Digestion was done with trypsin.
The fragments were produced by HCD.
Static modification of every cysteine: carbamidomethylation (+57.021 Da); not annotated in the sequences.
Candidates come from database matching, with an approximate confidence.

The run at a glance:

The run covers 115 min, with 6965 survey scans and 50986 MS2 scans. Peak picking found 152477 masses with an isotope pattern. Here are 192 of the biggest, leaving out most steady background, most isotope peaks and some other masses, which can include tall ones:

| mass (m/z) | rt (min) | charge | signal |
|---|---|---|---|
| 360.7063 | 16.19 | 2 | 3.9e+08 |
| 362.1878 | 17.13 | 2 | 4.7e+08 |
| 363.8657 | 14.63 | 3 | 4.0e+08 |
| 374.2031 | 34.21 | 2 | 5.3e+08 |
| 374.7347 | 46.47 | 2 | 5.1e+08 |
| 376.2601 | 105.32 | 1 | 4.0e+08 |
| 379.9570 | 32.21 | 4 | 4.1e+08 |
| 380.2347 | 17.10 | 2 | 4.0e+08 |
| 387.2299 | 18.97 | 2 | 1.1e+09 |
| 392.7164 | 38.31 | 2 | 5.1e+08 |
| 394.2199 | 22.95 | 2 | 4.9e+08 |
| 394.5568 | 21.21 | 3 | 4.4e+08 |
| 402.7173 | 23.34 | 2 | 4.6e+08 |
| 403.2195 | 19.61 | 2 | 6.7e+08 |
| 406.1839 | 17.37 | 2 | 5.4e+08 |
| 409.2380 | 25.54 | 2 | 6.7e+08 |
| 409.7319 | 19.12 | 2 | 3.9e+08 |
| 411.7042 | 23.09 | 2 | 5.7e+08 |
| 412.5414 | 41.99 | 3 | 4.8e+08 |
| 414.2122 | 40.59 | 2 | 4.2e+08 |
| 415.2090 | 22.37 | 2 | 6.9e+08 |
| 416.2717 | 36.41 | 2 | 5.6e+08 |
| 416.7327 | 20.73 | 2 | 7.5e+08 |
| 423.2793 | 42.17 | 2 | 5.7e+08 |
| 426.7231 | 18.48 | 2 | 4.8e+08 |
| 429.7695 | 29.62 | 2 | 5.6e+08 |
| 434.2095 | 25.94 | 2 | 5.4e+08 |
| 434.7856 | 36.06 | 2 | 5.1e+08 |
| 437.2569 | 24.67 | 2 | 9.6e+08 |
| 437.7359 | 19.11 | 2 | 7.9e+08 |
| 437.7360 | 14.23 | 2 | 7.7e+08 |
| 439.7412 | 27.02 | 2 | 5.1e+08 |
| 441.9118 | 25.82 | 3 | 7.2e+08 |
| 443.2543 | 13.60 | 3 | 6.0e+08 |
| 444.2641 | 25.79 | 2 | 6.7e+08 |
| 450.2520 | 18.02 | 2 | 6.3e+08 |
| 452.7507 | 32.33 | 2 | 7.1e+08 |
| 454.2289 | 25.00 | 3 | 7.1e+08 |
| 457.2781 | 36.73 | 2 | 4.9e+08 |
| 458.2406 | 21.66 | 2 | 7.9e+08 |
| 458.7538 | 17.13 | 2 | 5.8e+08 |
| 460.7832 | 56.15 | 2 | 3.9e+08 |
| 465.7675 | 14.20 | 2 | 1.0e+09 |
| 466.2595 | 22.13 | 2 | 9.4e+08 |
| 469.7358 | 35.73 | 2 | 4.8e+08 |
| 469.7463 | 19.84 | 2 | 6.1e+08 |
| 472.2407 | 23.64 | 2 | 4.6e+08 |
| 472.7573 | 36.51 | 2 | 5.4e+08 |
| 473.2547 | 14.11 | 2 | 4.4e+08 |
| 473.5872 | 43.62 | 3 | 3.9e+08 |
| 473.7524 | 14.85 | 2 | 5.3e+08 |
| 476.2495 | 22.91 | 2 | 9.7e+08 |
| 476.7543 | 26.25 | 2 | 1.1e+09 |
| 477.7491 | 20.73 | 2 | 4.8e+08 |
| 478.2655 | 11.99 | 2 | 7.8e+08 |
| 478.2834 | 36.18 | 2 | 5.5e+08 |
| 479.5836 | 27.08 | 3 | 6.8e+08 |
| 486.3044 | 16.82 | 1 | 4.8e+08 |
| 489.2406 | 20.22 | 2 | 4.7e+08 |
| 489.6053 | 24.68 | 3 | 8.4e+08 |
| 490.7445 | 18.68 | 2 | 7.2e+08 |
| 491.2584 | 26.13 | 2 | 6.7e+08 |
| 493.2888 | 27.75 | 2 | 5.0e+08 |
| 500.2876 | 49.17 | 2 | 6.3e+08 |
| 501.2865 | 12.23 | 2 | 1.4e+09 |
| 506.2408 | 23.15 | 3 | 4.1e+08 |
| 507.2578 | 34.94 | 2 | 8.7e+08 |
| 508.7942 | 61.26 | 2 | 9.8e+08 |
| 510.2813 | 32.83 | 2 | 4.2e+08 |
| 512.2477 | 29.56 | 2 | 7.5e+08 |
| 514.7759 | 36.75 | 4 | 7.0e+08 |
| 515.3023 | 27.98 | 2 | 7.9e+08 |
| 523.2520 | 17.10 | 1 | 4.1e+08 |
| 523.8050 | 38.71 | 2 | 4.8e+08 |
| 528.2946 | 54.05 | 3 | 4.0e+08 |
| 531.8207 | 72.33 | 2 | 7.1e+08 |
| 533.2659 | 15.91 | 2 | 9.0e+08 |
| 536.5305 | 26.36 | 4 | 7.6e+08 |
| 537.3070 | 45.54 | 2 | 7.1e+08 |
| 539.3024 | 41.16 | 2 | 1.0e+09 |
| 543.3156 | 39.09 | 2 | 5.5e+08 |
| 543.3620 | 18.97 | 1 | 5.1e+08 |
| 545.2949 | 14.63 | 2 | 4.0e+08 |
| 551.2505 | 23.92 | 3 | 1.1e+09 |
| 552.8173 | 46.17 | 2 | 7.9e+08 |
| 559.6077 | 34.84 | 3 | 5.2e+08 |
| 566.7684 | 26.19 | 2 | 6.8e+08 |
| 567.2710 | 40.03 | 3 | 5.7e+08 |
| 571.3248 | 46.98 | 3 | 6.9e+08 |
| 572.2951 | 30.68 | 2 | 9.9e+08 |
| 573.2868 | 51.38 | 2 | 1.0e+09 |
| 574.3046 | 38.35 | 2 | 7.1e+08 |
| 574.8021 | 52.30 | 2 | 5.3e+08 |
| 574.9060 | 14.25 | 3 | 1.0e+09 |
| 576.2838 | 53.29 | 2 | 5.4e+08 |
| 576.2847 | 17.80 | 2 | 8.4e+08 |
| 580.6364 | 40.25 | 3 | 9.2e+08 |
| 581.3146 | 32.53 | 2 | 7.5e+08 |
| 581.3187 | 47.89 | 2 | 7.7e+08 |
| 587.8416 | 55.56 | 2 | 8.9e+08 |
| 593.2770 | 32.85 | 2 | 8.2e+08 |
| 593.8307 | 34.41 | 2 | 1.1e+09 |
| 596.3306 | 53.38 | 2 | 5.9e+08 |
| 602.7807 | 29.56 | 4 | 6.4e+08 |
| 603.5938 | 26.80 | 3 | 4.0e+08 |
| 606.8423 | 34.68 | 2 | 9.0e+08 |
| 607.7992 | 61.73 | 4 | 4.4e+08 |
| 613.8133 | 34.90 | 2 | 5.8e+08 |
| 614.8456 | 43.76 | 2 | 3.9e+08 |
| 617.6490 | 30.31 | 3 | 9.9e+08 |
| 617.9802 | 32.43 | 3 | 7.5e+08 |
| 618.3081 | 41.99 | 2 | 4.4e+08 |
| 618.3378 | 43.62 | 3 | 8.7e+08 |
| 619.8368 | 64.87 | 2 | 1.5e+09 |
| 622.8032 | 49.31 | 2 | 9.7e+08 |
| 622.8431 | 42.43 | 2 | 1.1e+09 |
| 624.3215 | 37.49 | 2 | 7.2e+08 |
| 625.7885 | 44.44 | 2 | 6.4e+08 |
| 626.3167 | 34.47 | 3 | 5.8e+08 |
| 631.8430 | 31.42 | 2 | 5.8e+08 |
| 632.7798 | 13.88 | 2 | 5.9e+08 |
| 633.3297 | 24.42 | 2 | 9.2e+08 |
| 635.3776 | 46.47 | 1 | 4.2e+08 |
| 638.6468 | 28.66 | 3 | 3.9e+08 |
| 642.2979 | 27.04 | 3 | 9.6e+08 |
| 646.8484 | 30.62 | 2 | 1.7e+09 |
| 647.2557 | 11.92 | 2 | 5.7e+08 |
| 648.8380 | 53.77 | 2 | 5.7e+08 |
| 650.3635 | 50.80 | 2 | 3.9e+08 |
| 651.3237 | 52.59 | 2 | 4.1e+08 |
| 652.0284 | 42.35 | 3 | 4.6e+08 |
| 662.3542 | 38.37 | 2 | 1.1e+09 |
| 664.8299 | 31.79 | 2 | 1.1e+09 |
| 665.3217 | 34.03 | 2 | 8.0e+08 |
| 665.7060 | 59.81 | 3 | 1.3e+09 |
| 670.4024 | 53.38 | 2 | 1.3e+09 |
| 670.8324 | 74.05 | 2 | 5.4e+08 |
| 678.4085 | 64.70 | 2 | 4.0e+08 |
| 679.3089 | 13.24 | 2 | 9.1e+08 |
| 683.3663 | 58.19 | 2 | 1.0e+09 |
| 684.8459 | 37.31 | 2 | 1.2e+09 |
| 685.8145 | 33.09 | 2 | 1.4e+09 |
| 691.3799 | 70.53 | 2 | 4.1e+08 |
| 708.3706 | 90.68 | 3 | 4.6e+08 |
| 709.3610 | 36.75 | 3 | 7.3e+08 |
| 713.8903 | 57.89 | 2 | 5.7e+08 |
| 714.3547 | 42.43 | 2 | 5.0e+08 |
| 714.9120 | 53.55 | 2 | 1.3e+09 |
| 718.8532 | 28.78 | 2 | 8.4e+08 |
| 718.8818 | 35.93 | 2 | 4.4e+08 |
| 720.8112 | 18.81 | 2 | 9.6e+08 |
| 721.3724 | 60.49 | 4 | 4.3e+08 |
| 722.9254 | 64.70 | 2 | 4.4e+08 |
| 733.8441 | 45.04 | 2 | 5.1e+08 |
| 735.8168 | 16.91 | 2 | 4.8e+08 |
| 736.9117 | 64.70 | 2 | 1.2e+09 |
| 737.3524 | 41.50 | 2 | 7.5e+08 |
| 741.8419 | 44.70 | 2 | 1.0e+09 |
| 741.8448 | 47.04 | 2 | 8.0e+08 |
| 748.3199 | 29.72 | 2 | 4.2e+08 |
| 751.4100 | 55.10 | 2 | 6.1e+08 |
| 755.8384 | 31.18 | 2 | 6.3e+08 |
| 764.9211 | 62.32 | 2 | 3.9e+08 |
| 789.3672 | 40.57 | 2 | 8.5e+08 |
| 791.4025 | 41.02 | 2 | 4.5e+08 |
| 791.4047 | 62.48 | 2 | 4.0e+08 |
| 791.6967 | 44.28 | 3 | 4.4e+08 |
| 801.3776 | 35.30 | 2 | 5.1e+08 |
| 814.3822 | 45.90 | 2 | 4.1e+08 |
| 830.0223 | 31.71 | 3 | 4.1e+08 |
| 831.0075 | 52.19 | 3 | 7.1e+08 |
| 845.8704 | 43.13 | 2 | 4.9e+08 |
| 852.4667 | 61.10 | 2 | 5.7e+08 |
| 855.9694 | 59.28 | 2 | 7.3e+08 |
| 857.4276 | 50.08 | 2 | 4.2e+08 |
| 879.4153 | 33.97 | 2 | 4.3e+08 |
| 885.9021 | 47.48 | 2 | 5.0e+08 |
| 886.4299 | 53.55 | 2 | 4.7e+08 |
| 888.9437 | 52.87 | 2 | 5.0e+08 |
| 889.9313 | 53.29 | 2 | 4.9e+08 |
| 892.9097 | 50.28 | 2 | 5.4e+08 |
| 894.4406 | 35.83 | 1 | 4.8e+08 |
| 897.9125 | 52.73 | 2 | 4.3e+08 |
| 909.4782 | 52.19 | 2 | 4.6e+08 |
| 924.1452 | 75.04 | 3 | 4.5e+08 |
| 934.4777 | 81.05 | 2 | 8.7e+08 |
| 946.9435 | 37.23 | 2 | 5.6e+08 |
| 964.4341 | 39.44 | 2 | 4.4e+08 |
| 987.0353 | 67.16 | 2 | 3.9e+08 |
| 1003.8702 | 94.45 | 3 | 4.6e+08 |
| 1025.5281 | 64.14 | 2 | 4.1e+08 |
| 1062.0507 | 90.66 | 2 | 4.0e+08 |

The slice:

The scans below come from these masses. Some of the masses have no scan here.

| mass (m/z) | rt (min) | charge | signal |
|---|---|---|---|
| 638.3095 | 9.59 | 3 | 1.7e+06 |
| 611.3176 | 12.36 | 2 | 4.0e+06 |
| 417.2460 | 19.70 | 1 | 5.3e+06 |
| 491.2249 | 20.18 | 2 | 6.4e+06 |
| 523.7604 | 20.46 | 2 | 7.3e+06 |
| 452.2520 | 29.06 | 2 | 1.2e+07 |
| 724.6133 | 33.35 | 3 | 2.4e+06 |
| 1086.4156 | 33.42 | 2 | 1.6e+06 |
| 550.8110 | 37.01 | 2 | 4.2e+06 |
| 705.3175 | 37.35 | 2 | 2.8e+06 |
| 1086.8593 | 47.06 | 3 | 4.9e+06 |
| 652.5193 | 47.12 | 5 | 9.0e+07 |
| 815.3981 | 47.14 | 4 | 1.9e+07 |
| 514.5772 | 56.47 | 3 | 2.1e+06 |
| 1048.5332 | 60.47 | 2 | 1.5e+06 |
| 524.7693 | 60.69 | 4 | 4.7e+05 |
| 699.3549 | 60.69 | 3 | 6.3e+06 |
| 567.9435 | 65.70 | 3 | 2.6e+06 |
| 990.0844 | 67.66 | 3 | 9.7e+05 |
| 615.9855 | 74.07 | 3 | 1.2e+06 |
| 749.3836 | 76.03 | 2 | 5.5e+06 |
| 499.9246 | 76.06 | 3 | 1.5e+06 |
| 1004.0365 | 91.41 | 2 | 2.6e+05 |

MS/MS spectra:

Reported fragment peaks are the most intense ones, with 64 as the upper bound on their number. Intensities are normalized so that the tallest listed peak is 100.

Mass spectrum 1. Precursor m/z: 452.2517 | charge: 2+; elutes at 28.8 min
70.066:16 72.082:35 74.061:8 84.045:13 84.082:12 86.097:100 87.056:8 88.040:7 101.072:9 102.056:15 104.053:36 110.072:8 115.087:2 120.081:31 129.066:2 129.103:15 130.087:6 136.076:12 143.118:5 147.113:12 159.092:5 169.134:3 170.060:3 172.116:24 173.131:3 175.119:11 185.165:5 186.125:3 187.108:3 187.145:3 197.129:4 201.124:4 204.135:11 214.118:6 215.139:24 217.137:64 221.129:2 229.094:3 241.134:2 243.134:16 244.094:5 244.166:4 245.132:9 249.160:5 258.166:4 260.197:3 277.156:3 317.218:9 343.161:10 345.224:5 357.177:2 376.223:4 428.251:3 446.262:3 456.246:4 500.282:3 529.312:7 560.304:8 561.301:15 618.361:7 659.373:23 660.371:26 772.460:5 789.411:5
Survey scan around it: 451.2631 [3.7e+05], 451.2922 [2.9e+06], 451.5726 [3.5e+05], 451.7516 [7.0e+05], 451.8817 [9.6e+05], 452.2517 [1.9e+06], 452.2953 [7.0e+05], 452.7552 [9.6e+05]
Peak annotations:
147.113 y_1 +K
204.135 y_2 +G
317.218 y_3 +L
446.262 y_4 +E
560.304 y_5 +N
659.373 y_6 +V
772.460 y_7 +I
245.132 b_2 +MI
129.103 y_1-H2O
130.087 y_1-NH3
186.125 y_2-H2O
187.108 y_2-NH3
428.251 y_4-H2O
217.137 a_2
214.118 internal VN
215.139 internal EL-CO
243.134 internal EL
244.094 internal NE
343.161 internal VNE
357.177 internal NEL
456.246 internal IVNE
72.082 imm(V)
84.045 imm(E-H2O)
84.082 imm(K-NH3)
86.097 imm(L/I)
87.056 imm(N)
102.056 imm(E)
104.053 imm(M)
Interpretation: MIVNELGK, probability 99%

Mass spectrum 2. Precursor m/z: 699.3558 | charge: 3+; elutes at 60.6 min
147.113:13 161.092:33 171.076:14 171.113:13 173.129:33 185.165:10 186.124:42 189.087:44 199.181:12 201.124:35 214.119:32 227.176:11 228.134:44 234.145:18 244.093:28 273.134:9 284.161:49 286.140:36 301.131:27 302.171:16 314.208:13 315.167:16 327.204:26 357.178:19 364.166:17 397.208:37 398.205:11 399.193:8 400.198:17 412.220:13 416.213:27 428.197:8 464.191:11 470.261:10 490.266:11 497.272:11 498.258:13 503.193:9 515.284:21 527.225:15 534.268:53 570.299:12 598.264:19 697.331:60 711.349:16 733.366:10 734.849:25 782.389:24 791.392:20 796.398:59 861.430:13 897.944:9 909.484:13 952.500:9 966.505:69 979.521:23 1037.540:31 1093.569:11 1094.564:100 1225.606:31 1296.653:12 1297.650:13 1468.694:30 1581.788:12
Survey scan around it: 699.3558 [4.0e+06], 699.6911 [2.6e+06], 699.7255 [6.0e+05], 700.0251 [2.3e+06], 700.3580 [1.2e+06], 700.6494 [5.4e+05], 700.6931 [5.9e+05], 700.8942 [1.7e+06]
Peak annotations:
147.113 y_1 +K
234.145 y_2 +S
397.208 y_3 +Y
534.268 y_4 +H
697.331 y_5 +Y
796.398 y_6 +V
909.484 y_7 +I
966.505 y_8 +G
1037.540 y_9 +A
1094.564 y_10 +G
1225.606 y_11 +M
1296.653 y_12 +A
1468.694 y_14 +GD
734.849 y_14^2
1581.788 y_15 +L
791.392 y_15^2
897.944 y_17^2 +NV
189.087 b_2 +TS
302.171 b_3 +I
416.213 b_4 +N
515.284 b_5 +V
171.076 b_2-H2O
284.161 b_3-H2O
398.205 b_4-H2O
399.193 b_4-NH3
497.272 b_5-H2O
498.258 b_5-NH3
161.092 a_2
171.113 internal LG
173.129 internal SI-CO
186.124 internal NV-CO
201.124 internal SI
214.119 internal NV
228.134 internal IN
244.093 internal GDA
273.134 internal YH-CO
286.140 internal LGD
301.131 internal YH
315.167 internal SIN
327.204 internal INV
357.178 internal LGDA
400.198 internal VYH
464.191 internal YHY
1297.650 y_12+i
Interpretation: TSINVLGDAMGAGIVYHYSK, probability 99%

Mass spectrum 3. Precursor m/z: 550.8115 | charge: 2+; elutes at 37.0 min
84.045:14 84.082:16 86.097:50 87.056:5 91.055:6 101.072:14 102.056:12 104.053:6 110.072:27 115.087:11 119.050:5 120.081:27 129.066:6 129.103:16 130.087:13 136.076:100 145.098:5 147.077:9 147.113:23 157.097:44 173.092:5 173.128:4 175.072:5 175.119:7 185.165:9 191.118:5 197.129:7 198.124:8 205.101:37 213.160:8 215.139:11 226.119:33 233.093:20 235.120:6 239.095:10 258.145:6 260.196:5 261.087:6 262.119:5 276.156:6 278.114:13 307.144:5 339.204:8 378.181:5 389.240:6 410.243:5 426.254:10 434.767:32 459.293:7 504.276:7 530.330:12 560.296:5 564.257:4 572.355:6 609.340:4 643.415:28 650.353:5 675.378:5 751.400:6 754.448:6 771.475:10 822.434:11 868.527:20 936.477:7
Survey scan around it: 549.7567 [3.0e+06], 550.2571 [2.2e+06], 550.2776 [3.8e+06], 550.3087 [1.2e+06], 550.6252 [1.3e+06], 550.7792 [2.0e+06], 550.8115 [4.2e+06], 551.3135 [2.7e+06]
Peak annotations:
147.113 y_1 +K
260.196 y_2 +L
459.293 y_4 +AQ
530.330 y_5 +A
643.415 y_6 +L
771.475 y_7 +Q
868.527 y_8 +P
434.767 y_8^2
233.093 b_2 +TM
129.103 y_1-H2O
130.087 y_1-NH3
754.448 y_7-NH3
426.254 y_8-NH3^2
205.101 a_2
339.204 internal PQL
410.243 internal PQLA
609.340 internal PQLAAQ
84.045 imm(Q-NH3)
84.082 imm(K-NH3)
86.097 imm(L/I)
101.072 imm(Q)
104.053 imm(M)
Interpretation: TMPQLAAQLK, probability 99%
Another precursor seems to contribute: YNATNFLEK, charge 2, m/z 550.28; its peaks: y_2 276.156, b_2 278.114, y_3 389.240, y_5 650.353, y_6 751.400, y_7 822.434, y_8 936.477

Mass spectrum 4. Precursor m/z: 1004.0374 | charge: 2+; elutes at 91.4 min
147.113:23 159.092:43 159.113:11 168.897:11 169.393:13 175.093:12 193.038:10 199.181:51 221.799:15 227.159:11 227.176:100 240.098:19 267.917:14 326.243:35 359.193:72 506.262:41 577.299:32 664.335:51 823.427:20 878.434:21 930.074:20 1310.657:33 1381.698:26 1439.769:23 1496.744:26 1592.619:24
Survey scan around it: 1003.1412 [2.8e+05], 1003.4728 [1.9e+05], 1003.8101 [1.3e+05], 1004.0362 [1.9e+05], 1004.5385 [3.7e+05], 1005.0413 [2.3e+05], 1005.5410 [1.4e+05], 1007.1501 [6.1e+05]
Peak annotations:
147.113 y_1 +K
359.193 y_3 +PD
506.262 y_4 +F
577.299 y_5 +A
664.335 y_6 +S
1310.657 y_11
1381.698 y_12 +A
227.176 b_2 +IL
326.243 b_3 +V
199.181 a_2
159.092 imm(W)
Interpretation: ILVWNAYQELLSAFPDK, probability 99%

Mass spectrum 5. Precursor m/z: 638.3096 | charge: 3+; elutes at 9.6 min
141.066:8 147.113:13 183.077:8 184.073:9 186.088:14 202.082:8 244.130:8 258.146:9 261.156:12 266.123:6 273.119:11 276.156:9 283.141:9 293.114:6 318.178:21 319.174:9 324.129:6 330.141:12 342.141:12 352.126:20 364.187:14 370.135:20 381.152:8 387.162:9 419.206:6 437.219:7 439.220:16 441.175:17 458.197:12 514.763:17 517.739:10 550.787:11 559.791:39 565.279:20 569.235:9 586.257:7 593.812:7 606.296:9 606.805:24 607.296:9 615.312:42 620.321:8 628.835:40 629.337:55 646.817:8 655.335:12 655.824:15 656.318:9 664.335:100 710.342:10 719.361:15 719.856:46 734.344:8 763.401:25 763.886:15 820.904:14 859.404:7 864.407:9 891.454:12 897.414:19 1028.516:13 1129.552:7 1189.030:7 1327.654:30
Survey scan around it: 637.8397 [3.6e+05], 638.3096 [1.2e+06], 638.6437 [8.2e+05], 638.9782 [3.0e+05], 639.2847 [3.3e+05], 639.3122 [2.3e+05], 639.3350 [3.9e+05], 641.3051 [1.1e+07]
Peak annotations:
147.113 y_1 +K
261.156 y_2 +N
318.178 y_3 +G
763.401 y_8
891.454 y_9 +Q
1028.516 y_10 +H
514.763 y_10^2
1129.552 y_11 +T
565.279 y_11^2
1327.654 y_13 +PT
664.335 y_13^2
763.886 y_15^2 +AQ
820.904 y_16^2 +N
864.407 y_17^2 +S
186.088 b_3 +AGG
273.119 b_4 +S
387.162 b_5 +N
458.197 b_6 +A
586.257 b_7 +Q
244.130 y_2-NH3
437.219 y_9-H2O^2
606.805 y_12-H2O^2
607.296 y_12-NH3^2
655.335 y_13-H2O^2
655.824 y_13-NH3^2
719.361 y_14-H2O^2
719.856 y_14-NH3^2
370.135 b_5-NH3
441.175 b_6-NH3
569.235 b_7-NH3
184.073 internal SN-H2O
202.082 internal SN
258.146 internal GSL
266.123 internal HQ
330.141 internal GSNA
Interpretation: AGGSNAQPTTHQSTGSLGNK, probability 99%

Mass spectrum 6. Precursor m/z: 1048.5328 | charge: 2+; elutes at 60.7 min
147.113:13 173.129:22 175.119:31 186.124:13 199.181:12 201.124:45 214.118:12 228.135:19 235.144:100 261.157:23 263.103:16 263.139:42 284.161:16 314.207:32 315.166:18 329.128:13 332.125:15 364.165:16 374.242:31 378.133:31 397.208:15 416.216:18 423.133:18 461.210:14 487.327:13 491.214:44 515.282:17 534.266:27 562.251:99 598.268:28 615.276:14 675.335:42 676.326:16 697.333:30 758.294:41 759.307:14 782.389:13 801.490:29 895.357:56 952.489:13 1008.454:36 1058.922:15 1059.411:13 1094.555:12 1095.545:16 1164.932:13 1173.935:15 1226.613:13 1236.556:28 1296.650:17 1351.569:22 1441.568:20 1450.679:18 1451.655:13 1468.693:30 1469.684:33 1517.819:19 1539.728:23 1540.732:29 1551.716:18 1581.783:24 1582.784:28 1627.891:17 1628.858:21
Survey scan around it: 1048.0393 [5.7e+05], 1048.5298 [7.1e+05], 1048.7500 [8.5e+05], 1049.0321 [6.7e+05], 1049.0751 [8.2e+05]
The same neutral mass as scan 2, at another charge and at about the same time. The peaks in common include that scan's y_1, y_3, y_4, y_5, y_10, y_12, y_14 and y_15.
Peak annotations:
147.113 y_1 +K
397.208 y_3 +YS
534.266 y_4 +H
697.333 y_5 +Y
1094.555 y_10
1296.650 y_12 +AM
1468.693 y_14 +GD
1581.783 y_15 +L
416.216 b_4
515.282 b_5 +V
1450.679 y_14-H2O
1451.655 y_14-NH3
284.161 b_3-H2O
1469.684 y_14+i
1582.784 y_15+i
Interpretation: TSINVLGDAMGAGIVYHYSK, probability 90%
Another precursor seems to contribute: TVLIEPTSGNMGIALAYCGK, charge 2, m/z 1048.03; its peaks: b_2 201.124, b_3 314.207, y_3 364.165, y_5 598.268, y_7 782.389, y_9 952.489, y_15 1539.728

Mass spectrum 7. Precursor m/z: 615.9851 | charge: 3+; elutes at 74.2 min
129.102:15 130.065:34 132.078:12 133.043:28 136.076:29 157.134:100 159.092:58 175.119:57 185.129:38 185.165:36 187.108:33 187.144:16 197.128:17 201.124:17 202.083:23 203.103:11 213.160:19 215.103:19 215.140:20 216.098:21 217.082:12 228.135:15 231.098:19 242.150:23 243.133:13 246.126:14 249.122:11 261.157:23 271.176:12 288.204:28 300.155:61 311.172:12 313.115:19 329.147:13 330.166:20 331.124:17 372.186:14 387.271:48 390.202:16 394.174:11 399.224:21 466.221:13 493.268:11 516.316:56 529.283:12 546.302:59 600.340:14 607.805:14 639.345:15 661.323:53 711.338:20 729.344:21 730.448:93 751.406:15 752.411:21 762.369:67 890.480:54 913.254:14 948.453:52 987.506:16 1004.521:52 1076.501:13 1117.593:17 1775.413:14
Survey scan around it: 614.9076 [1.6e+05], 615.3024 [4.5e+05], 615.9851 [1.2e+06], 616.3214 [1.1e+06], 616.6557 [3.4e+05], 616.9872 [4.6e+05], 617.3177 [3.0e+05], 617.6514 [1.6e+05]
Peak annotations:
175.119 y_1 +R
288.204 y_2 +I
387.271 y_3 +V
516.316 y_4 +E
730.448 y_6 +IT
890.480 y_7 +C
1004.521 y_8 +N
185.129 b_2 +AI
300.155 b_3 +D
399.224 b_4 +V
729.344 b_7 +NSE
271.176 y_2-NH3
600.340 y_5-NH3
711.338 b_7-H2O
157.134 a_2
185.165 internal VI-CO
187.108 internal DV-CO
187.144 internal IT-CO
197.128 internal IT-H2O
202.083 internal NS
203.103 internal TE-CO
213.160 internal VI
215.103 internal DV
215.140 internal IT
217.082 internal SE
228.135 internal IN
231.098 internal TE
243.133 internal EI
313.115 internal NSE-H2O
329.147 internal DVN
330.166 internal SEI
331.124 internal NSE
133.043 imm(C(cam))
Interpretation: AIDVNSEINCITEVIR, probability 99%

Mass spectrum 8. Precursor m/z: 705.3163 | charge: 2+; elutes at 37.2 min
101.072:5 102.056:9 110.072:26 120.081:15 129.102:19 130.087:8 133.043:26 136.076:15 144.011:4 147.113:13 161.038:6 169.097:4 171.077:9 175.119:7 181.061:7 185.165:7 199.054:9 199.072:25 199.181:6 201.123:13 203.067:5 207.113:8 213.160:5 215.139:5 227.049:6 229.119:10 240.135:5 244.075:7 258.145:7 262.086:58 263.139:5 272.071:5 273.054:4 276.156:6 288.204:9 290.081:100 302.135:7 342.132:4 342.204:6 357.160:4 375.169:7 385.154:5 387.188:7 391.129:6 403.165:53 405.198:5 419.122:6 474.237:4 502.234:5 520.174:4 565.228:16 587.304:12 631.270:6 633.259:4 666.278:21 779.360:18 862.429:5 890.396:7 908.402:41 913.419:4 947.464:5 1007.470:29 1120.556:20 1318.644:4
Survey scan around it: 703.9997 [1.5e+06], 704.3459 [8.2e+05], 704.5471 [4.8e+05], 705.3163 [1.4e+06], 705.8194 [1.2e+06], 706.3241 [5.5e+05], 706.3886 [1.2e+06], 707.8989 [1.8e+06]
Peak annotations:
147.113 y_1 +K
276.156 y_2 +E
405.198 y_3 +E
565.228 y_4 +C
666.278 y_5 +T
779.360 y_6 +L
908.402 y_7 +E
1007.470 y_8 +V
1120.556 y_9 +L
290.081 b_2 +CE
403.165 b_3 +L
502.234 b_4 +V
631.270 b_5 +E
129.102 y_1-H2O
130.087 y_1-NH3
258.145 y_2-H2O
387.188 y_3-H2O
890.396 y_7-H2O
272.071 b_2-H2O
385.154 b_3-H2O
133.043 a_1
262.086 a_2
375.169 a_3
474.237 a_4
185.165 internal LV-CO
201.123 internal VE-CO
213.160 internal LV
215.139 internal LT
229.119 internal VE
342.204 internal ELV
391.129 internal TCE
419.122 internal CEE
520.174 internal TCEE
102.056 imm(E)
Interpretation: CELVELTCEEK, probability 99%

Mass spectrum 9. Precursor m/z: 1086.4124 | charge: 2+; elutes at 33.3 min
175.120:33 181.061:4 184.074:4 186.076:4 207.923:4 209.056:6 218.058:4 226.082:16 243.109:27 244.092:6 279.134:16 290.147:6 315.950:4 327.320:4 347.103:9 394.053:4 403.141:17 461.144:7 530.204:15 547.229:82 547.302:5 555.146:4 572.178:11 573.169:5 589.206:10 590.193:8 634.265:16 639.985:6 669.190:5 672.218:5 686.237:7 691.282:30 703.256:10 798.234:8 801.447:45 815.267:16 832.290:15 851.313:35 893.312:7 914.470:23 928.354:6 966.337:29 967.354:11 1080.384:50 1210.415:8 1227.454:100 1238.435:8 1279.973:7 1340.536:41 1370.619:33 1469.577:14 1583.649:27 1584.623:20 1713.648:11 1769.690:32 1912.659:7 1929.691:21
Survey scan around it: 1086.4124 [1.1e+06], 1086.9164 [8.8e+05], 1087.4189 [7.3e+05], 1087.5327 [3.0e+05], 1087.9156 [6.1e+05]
Peak annotations:
175.120 y_1 +R
290.147 y_2 +D
547.229 y_4 +PC
634.265 y_5 +S
691.282 y_6 +G
851.313 y_7 +C
966.337 y_8 +D
1080.384 y_9 +N
1227.454 y_10 +F
1340.536 y_11 +I
1469.577 y_12 +E
1769.690 y_15 +GEN
243.109 b_2 +NQ
403.141 b_3 +C
589.206 b_5 +GE
703.256 b_6 +N
832.290 b_7 +E
530.204 y_4-NH3
1210.415 y_10-NH3
226.082 b_2-NH3
572.178 b_5-NH3
815.267 b_7-NH3
928.354 b_8-NH3
218.058 internal CG
244.092 internal EN
347.103 internal CGE
461.144 internal CGEN
Interpretation: NQCGENEIFNDCGSPCDR, probability 99%

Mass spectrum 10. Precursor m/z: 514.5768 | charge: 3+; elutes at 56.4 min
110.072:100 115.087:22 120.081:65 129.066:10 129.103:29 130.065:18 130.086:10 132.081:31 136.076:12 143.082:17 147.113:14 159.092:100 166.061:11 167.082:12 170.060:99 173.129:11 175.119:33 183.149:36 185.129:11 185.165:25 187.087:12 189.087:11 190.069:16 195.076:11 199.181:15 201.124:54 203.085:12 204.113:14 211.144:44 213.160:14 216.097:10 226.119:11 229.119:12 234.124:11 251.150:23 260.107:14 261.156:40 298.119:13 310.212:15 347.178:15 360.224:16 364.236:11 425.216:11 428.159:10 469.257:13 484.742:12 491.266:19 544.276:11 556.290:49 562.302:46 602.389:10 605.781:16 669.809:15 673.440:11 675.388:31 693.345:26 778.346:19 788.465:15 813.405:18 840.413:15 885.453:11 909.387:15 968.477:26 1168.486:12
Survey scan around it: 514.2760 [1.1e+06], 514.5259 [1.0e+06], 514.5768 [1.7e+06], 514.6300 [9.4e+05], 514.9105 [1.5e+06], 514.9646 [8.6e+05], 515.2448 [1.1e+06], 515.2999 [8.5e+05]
Peak annotations:
175.119 y_1 +R
469.257 y_3 +FF
556.290 y_4 +S
693.345 y_5 +H
347.178 y_5^2
840.413 y_6 +F
968.477 y_8 +GA
484.742 y_8^2
605.781 y_10-NH3^2
669.809 y_11-NH3^2
298.119 b_2-NH3
260.107 internal MGA
110.072 imm(H)
120.081 imm(F)
159.092 imm(W)
Interpretation: WQQMGAFHSFFR, probability 99%
Another precursor seems to contribute: AAVTNSPLIIAMVNK, charge 3, m/z 514.63; its peaks: b_2 143.082, y_1 147.113, y_2 261.156, y_3 360.224, y_4 491.266, b_6 544.276, y_5 562.302, y_6 675.388

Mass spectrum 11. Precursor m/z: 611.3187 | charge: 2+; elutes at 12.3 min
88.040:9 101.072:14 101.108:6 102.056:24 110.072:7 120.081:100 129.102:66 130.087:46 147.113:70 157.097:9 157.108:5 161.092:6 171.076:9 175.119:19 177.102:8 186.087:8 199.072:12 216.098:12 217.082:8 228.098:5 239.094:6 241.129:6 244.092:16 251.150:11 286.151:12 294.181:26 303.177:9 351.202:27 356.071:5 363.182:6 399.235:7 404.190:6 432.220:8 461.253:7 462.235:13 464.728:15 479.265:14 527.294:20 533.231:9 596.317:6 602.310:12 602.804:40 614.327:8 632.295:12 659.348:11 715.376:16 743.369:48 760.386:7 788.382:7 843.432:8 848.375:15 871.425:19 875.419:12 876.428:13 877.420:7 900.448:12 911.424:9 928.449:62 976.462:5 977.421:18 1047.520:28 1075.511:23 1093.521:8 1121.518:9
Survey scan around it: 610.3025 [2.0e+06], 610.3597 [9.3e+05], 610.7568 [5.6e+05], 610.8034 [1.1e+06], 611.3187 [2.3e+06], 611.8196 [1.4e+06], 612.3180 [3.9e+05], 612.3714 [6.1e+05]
Peak annotations:
147.113 y_1 +K
294.181 y_2 +F
351.202 y_3 +G
479.265 y_4 +Q
286.151 b_2 +RE
399.235 b_3 +I
527.294 b_4 +Q
614.327 b_5 +S
743.369 b_6 +E
871.425 b_7 +Q
928.449 b_8 +G
464.728 b_8^2
1075.511 b_9 +F
129.102 y_1-H2O
130.087 y_1-NH3
461.253 y_4-H2O
462.235 y_4-NH3
1047.520 y_9-H2O
596.317 b_5-H2O
363.182 b_6-H2O^2
911.424 b_8-NH3
715.376 a_6
843.432 a_7
900.448 a_8
602.310 parent-H2O^2
602.804 parent-NH3^2
186.087 internal QG
199.072 internal SE-H2O
216.098 internal QS
217.082 internal SE
101.072 imm(Q)
101.108 imm(K)
102.056 imm(E)
120.081 imm(F)
Interpretation: REIQSEQGFK, probability 99%

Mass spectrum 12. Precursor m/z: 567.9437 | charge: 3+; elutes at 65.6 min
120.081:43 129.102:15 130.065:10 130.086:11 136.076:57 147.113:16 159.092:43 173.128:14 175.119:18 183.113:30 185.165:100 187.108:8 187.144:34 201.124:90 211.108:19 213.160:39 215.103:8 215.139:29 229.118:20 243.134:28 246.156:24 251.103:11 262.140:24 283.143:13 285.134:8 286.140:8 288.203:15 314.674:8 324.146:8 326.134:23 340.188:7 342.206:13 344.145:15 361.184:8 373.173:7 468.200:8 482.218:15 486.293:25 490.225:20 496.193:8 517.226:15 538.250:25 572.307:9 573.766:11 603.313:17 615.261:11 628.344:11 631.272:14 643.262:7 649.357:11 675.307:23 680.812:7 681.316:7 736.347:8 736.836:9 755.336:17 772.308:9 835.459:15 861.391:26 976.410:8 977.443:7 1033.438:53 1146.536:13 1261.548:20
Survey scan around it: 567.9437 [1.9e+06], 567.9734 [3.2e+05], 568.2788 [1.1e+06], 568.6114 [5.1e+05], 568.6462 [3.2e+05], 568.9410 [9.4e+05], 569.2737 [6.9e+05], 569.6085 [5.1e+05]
Peak annotations:
147.113 y_1 +K
262.140 y_2 +D
538.250 y_4 +FE
675.307 y_5 +H
861.391 y_6 +W
976.410 y_7 +D
1033.438 y_8 +G
517.226 y_8^2
573.766 y_9^2 +I
1261.548 y_10 +D
631.272 y_10^2
680.812 y_11^2 +V
213.160 b_2 +VL
342.206 b_3 +E
129.102 y_1-H2O
130.086 y_1-NH3
373.173 y_3-H2O
185.165 a_2
187.108 internal VD-CO
201.124 internal EV-CO
211.108 internal EV-H2O
215.103 internal VD
215.139 internal LE-CO
229.118 internal EV
243.134 internal LE
285.134 internal HF
286.140 internal DIG
324.146 internal WH
326.134 internal EVD-H2O
344.145 internal EVD
496.193 internal GDWH
120.081 imm(F)
159.092 imm(W)
681.316 y_11^2+i
Interpretation: VLEVDIGDWHFEDK, probability 99%

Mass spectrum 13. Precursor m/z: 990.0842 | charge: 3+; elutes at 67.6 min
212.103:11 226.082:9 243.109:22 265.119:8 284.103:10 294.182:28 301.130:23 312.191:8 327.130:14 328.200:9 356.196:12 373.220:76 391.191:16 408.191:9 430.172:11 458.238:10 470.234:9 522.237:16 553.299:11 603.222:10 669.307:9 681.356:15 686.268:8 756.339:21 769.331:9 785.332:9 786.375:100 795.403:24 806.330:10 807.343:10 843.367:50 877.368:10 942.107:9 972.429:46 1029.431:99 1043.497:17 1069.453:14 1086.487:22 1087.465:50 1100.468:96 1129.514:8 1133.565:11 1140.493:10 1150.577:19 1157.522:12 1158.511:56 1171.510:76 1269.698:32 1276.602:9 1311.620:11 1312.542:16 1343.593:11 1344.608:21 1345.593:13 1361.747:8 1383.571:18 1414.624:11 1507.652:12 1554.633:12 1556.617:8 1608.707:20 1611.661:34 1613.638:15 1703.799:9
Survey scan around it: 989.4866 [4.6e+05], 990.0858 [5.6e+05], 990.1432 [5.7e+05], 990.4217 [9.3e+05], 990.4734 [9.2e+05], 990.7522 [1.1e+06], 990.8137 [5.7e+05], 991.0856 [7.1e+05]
Peak annotations:
391.191 y_3 +TDR
522.237 y_4 +M
669.307 y_5 +F
756.339 y_6 +S
843.367 y_7 +S
1029.431 y_9 +GE
1100.468 y_10 +A
1171.510 y_11 +A
1414.624 y_13 +GW
603.222 b_4
1069.453 b_8
1312.542 b_10 +EN
1383.571 b_11 +A
1554.633 b_13 +GN
1611.661 b_14 +G
806.330 b_14^2
877.368 y_17-NH3^2
686.268 b_5-H2O
785.332 b_6-H2O
430.172 internal WNE
Interpretation: [Acetyl]-MWNETVEHENAGNGWAAGESSFMTDR, probability 99%
Another precursor seems to contribute: GQGINPDLLNQPITYWANGEPSNDPTR, charge 3, m/z 989.81; its peaks: b_3 243.109, b_4 356.196, y_3 373.220, y_7 786.375, b_8 795.403, y_10 1086.487, y_11 1157.522

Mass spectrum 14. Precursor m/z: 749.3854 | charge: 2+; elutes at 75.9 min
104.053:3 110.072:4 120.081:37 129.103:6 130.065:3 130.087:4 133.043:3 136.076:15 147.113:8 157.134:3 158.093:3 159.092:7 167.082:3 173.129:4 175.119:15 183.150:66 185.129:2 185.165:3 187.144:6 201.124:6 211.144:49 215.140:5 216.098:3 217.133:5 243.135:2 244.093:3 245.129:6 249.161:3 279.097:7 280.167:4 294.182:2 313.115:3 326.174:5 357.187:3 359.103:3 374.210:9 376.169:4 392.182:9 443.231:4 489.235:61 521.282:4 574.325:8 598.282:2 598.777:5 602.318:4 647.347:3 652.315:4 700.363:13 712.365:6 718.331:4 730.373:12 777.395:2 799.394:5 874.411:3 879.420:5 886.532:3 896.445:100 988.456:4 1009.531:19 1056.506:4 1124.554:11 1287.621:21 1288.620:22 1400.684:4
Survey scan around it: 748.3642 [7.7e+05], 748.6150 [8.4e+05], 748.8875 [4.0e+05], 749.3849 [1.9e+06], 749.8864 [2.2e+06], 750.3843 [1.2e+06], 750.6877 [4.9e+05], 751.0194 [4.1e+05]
Peak annotations:
175.119 y_1 +R
521.282 y_4 +FQA
799.394 y_6 +FM
896.445 y_7 +P
1009.531 y_8 +I
1287.621 y_10 +YD
211.144 b_2 +PL
374.210 b_3 +Y
489.235 b_4 +D
602.318 b_5 +I
1124.554 b_9
158.093 y_1-NH3
357.187 y_3-NH3
879.420 y_7-NH3
183.150 a_2
574.325 a_5
217.133 internal PF-CO
245.129 internal PF
279.097 internal YD
326.174 internal DIP
376.169 internal PFM
392.182 internal LYD
104.053 imm(M)
120.081 imm(F)
136.076 imm(Y)
1288.620 y_10+i
Interpretation: PLYDIPFMFQAR, probability 99%

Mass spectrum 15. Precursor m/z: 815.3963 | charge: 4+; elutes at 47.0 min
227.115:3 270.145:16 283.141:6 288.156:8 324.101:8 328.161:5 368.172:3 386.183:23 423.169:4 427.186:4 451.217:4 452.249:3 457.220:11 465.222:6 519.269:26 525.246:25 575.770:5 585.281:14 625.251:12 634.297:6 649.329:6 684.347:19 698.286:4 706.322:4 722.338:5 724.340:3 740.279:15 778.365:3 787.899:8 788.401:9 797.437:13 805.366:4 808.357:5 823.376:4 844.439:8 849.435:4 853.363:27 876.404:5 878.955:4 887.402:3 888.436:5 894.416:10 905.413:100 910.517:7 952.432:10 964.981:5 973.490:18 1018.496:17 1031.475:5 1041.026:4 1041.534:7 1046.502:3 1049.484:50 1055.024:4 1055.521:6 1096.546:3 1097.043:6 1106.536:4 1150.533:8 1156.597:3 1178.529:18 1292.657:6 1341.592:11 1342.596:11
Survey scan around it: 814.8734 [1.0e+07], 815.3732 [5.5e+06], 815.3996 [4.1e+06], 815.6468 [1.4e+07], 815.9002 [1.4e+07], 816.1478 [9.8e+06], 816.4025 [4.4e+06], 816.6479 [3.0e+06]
Peak annotations:
227.115 y_2 +AH
328.161 y_3 +T
465.222 y_4 +H
625.251 y_5 +C
740.279 y_6 +D
853.363 y_7 +L
427.186 y_7^2
952.432 y_8 +V
1049.484 y_9 +P
525.246 y_9^2
1150.533 y_10 +T
575.770 y_10^2
386.183 b_3 +TFH
457.220 b_4 +A
585.281 b_5 +Q
684.347 b_6 +V
797.437 b_7 +I
910.517 b_8 +I
1292.657 b_11 +MNH
787.899 b_14^2 +PGQ
844.439 b_15^2 +I
973.490 b_18^2 +SNG
649.329 b_18^3
1055.024 b_19^2 +Y
1031.475 y_9-H2O
368.172 b_3-H2O
878.955 b_16-H2O^2
964.981 b_18-NH3^2
1046.502 b_19-NH3^2
1096.546 b_20-H2O^2
283.141 internal PGQ
788.401 b_14^2+i
1055.521 b_19^2+i
1097.043 b_20-H2O^2+i
Interpretation: TFHAQVIIMNHPGQISNGYTPVLDCHTAH, probability 99%

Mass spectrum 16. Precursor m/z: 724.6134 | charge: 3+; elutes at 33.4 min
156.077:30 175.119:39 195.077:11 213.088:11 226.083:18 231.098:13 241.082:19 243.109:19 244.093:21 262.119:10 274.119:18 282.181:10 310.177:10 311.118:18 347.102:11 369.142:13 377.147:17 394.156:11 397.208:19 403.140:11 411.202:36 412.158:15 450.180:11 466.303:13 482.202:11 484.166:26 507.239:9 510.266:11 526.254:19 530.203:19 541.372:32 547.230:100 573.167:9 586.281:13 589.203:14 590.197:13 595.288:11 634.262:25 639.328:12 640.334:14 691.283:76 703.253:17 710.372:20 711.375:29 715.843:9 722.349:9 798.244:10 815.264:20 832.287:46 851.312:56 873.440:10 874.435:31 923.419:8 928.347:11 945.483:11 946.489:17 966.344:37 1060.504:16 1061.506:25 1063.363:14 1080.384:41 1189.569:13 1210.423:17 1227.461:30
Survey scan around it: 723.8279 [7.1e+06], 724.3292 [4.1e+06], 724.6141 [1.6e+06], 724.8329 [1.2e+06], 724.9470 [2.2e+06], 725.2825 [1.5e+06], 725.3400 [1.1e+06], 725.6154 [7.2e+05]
The same neutral mass as scan 9, in a different charge state and at about the same time. The peaks in common include that scan's y_1, y_4, y_5, y_6, y_7, y_8, y_9 and y_10.
Peak annotations:
175.119 y_1 +R
450.180 y_3 +CD
547.230 y_4 +P
274.119 y_4^2
634.262 y_5 +S
691.283 y_6 +G
851.312 y_7 +C
966.344 y_8 +D
1080.384 y_9 +N
1227.461 y_10 +F
243.109 b_2 +NQ
403.140 b_3 +C
589.203 b_5 +GE
703.253 b_6 +N
832.287 b_7 +E
530.203 y_4-NH3
1063.363 y_9-NH3
1210.423 y_10-NH3
226.083 b_2-NH3
815.264 b_7-NH3
928.347 b_8-NH3
244.093 internal EN
262.119 internal FN
347.102 internal CGE
377.147 internal FND
Interpretation: NQCGENEIFNDCGSPCDR, probability 99%
Another precursor seems to contribute: EEQDAYAIESYK, charge 2, m/z 723.33; its peaks: y_2 310.177, y_3 397.208, y_4 526.254, y_6 710.372, y_7 873.440

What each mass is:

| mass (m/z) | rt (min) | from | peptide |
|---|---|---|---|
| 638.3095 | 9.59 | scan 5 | AGGSNAQPTTHQSTGSLGNK |
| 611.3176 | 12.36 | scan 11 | REIQSEQGFK |
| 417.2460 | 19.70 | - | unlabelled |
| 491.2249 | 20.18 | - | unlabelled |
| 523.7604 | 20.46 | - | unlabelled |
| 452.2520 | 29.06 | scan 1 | MIVNELGK |
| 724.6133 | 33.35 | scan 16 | NQCGENEIFNDCGSPCDR |
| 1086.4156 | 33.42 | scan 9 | NQCGENEIFNDCGSPCDR |
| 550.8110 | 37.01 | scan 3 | TMPQLAAQLK |
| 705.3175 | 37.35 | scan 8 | CELVELTCEEK |
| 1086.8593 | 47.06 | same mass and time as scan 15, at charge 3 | TFHAQVIIMNHPGQISNGYTPVLDCHTAH |
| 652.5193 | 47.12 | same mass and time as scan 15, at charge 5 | TFHAQVIIMNHPGQISNGYTPVLDCHTAH |
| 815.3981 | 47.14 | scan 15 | TFHAQVIIMNHPGQISNGYTPVLDCHTAH |
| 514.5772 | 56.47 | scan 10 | WQQMGAFHSFFR |
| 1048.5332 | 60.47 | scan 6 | TSINVLGDAMGAGIVYHYSK |
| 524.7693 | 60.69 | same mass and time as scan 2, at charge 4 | TSINVLGDAMGAGIVYHYSK |
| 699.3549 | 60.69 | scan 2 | TSINVLGDAMGAGIVYHYSK |
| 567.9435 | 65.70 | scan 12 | VLEVDIGDWHFEDK |
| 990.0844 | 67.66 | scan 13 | [Acetyl]-MWNETVEHENAGNGWAAGESSFMTDR |
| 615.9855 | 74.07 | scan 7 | AIDVNSEINCITEVIR |
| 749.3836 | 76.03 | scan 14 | PLYDIPFMFQAR |
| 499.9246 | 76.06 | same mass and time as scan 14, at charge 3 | PLYDIPFMFQAR |
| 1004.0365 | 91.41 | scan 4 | ILVWNAYQELLSAFPDK |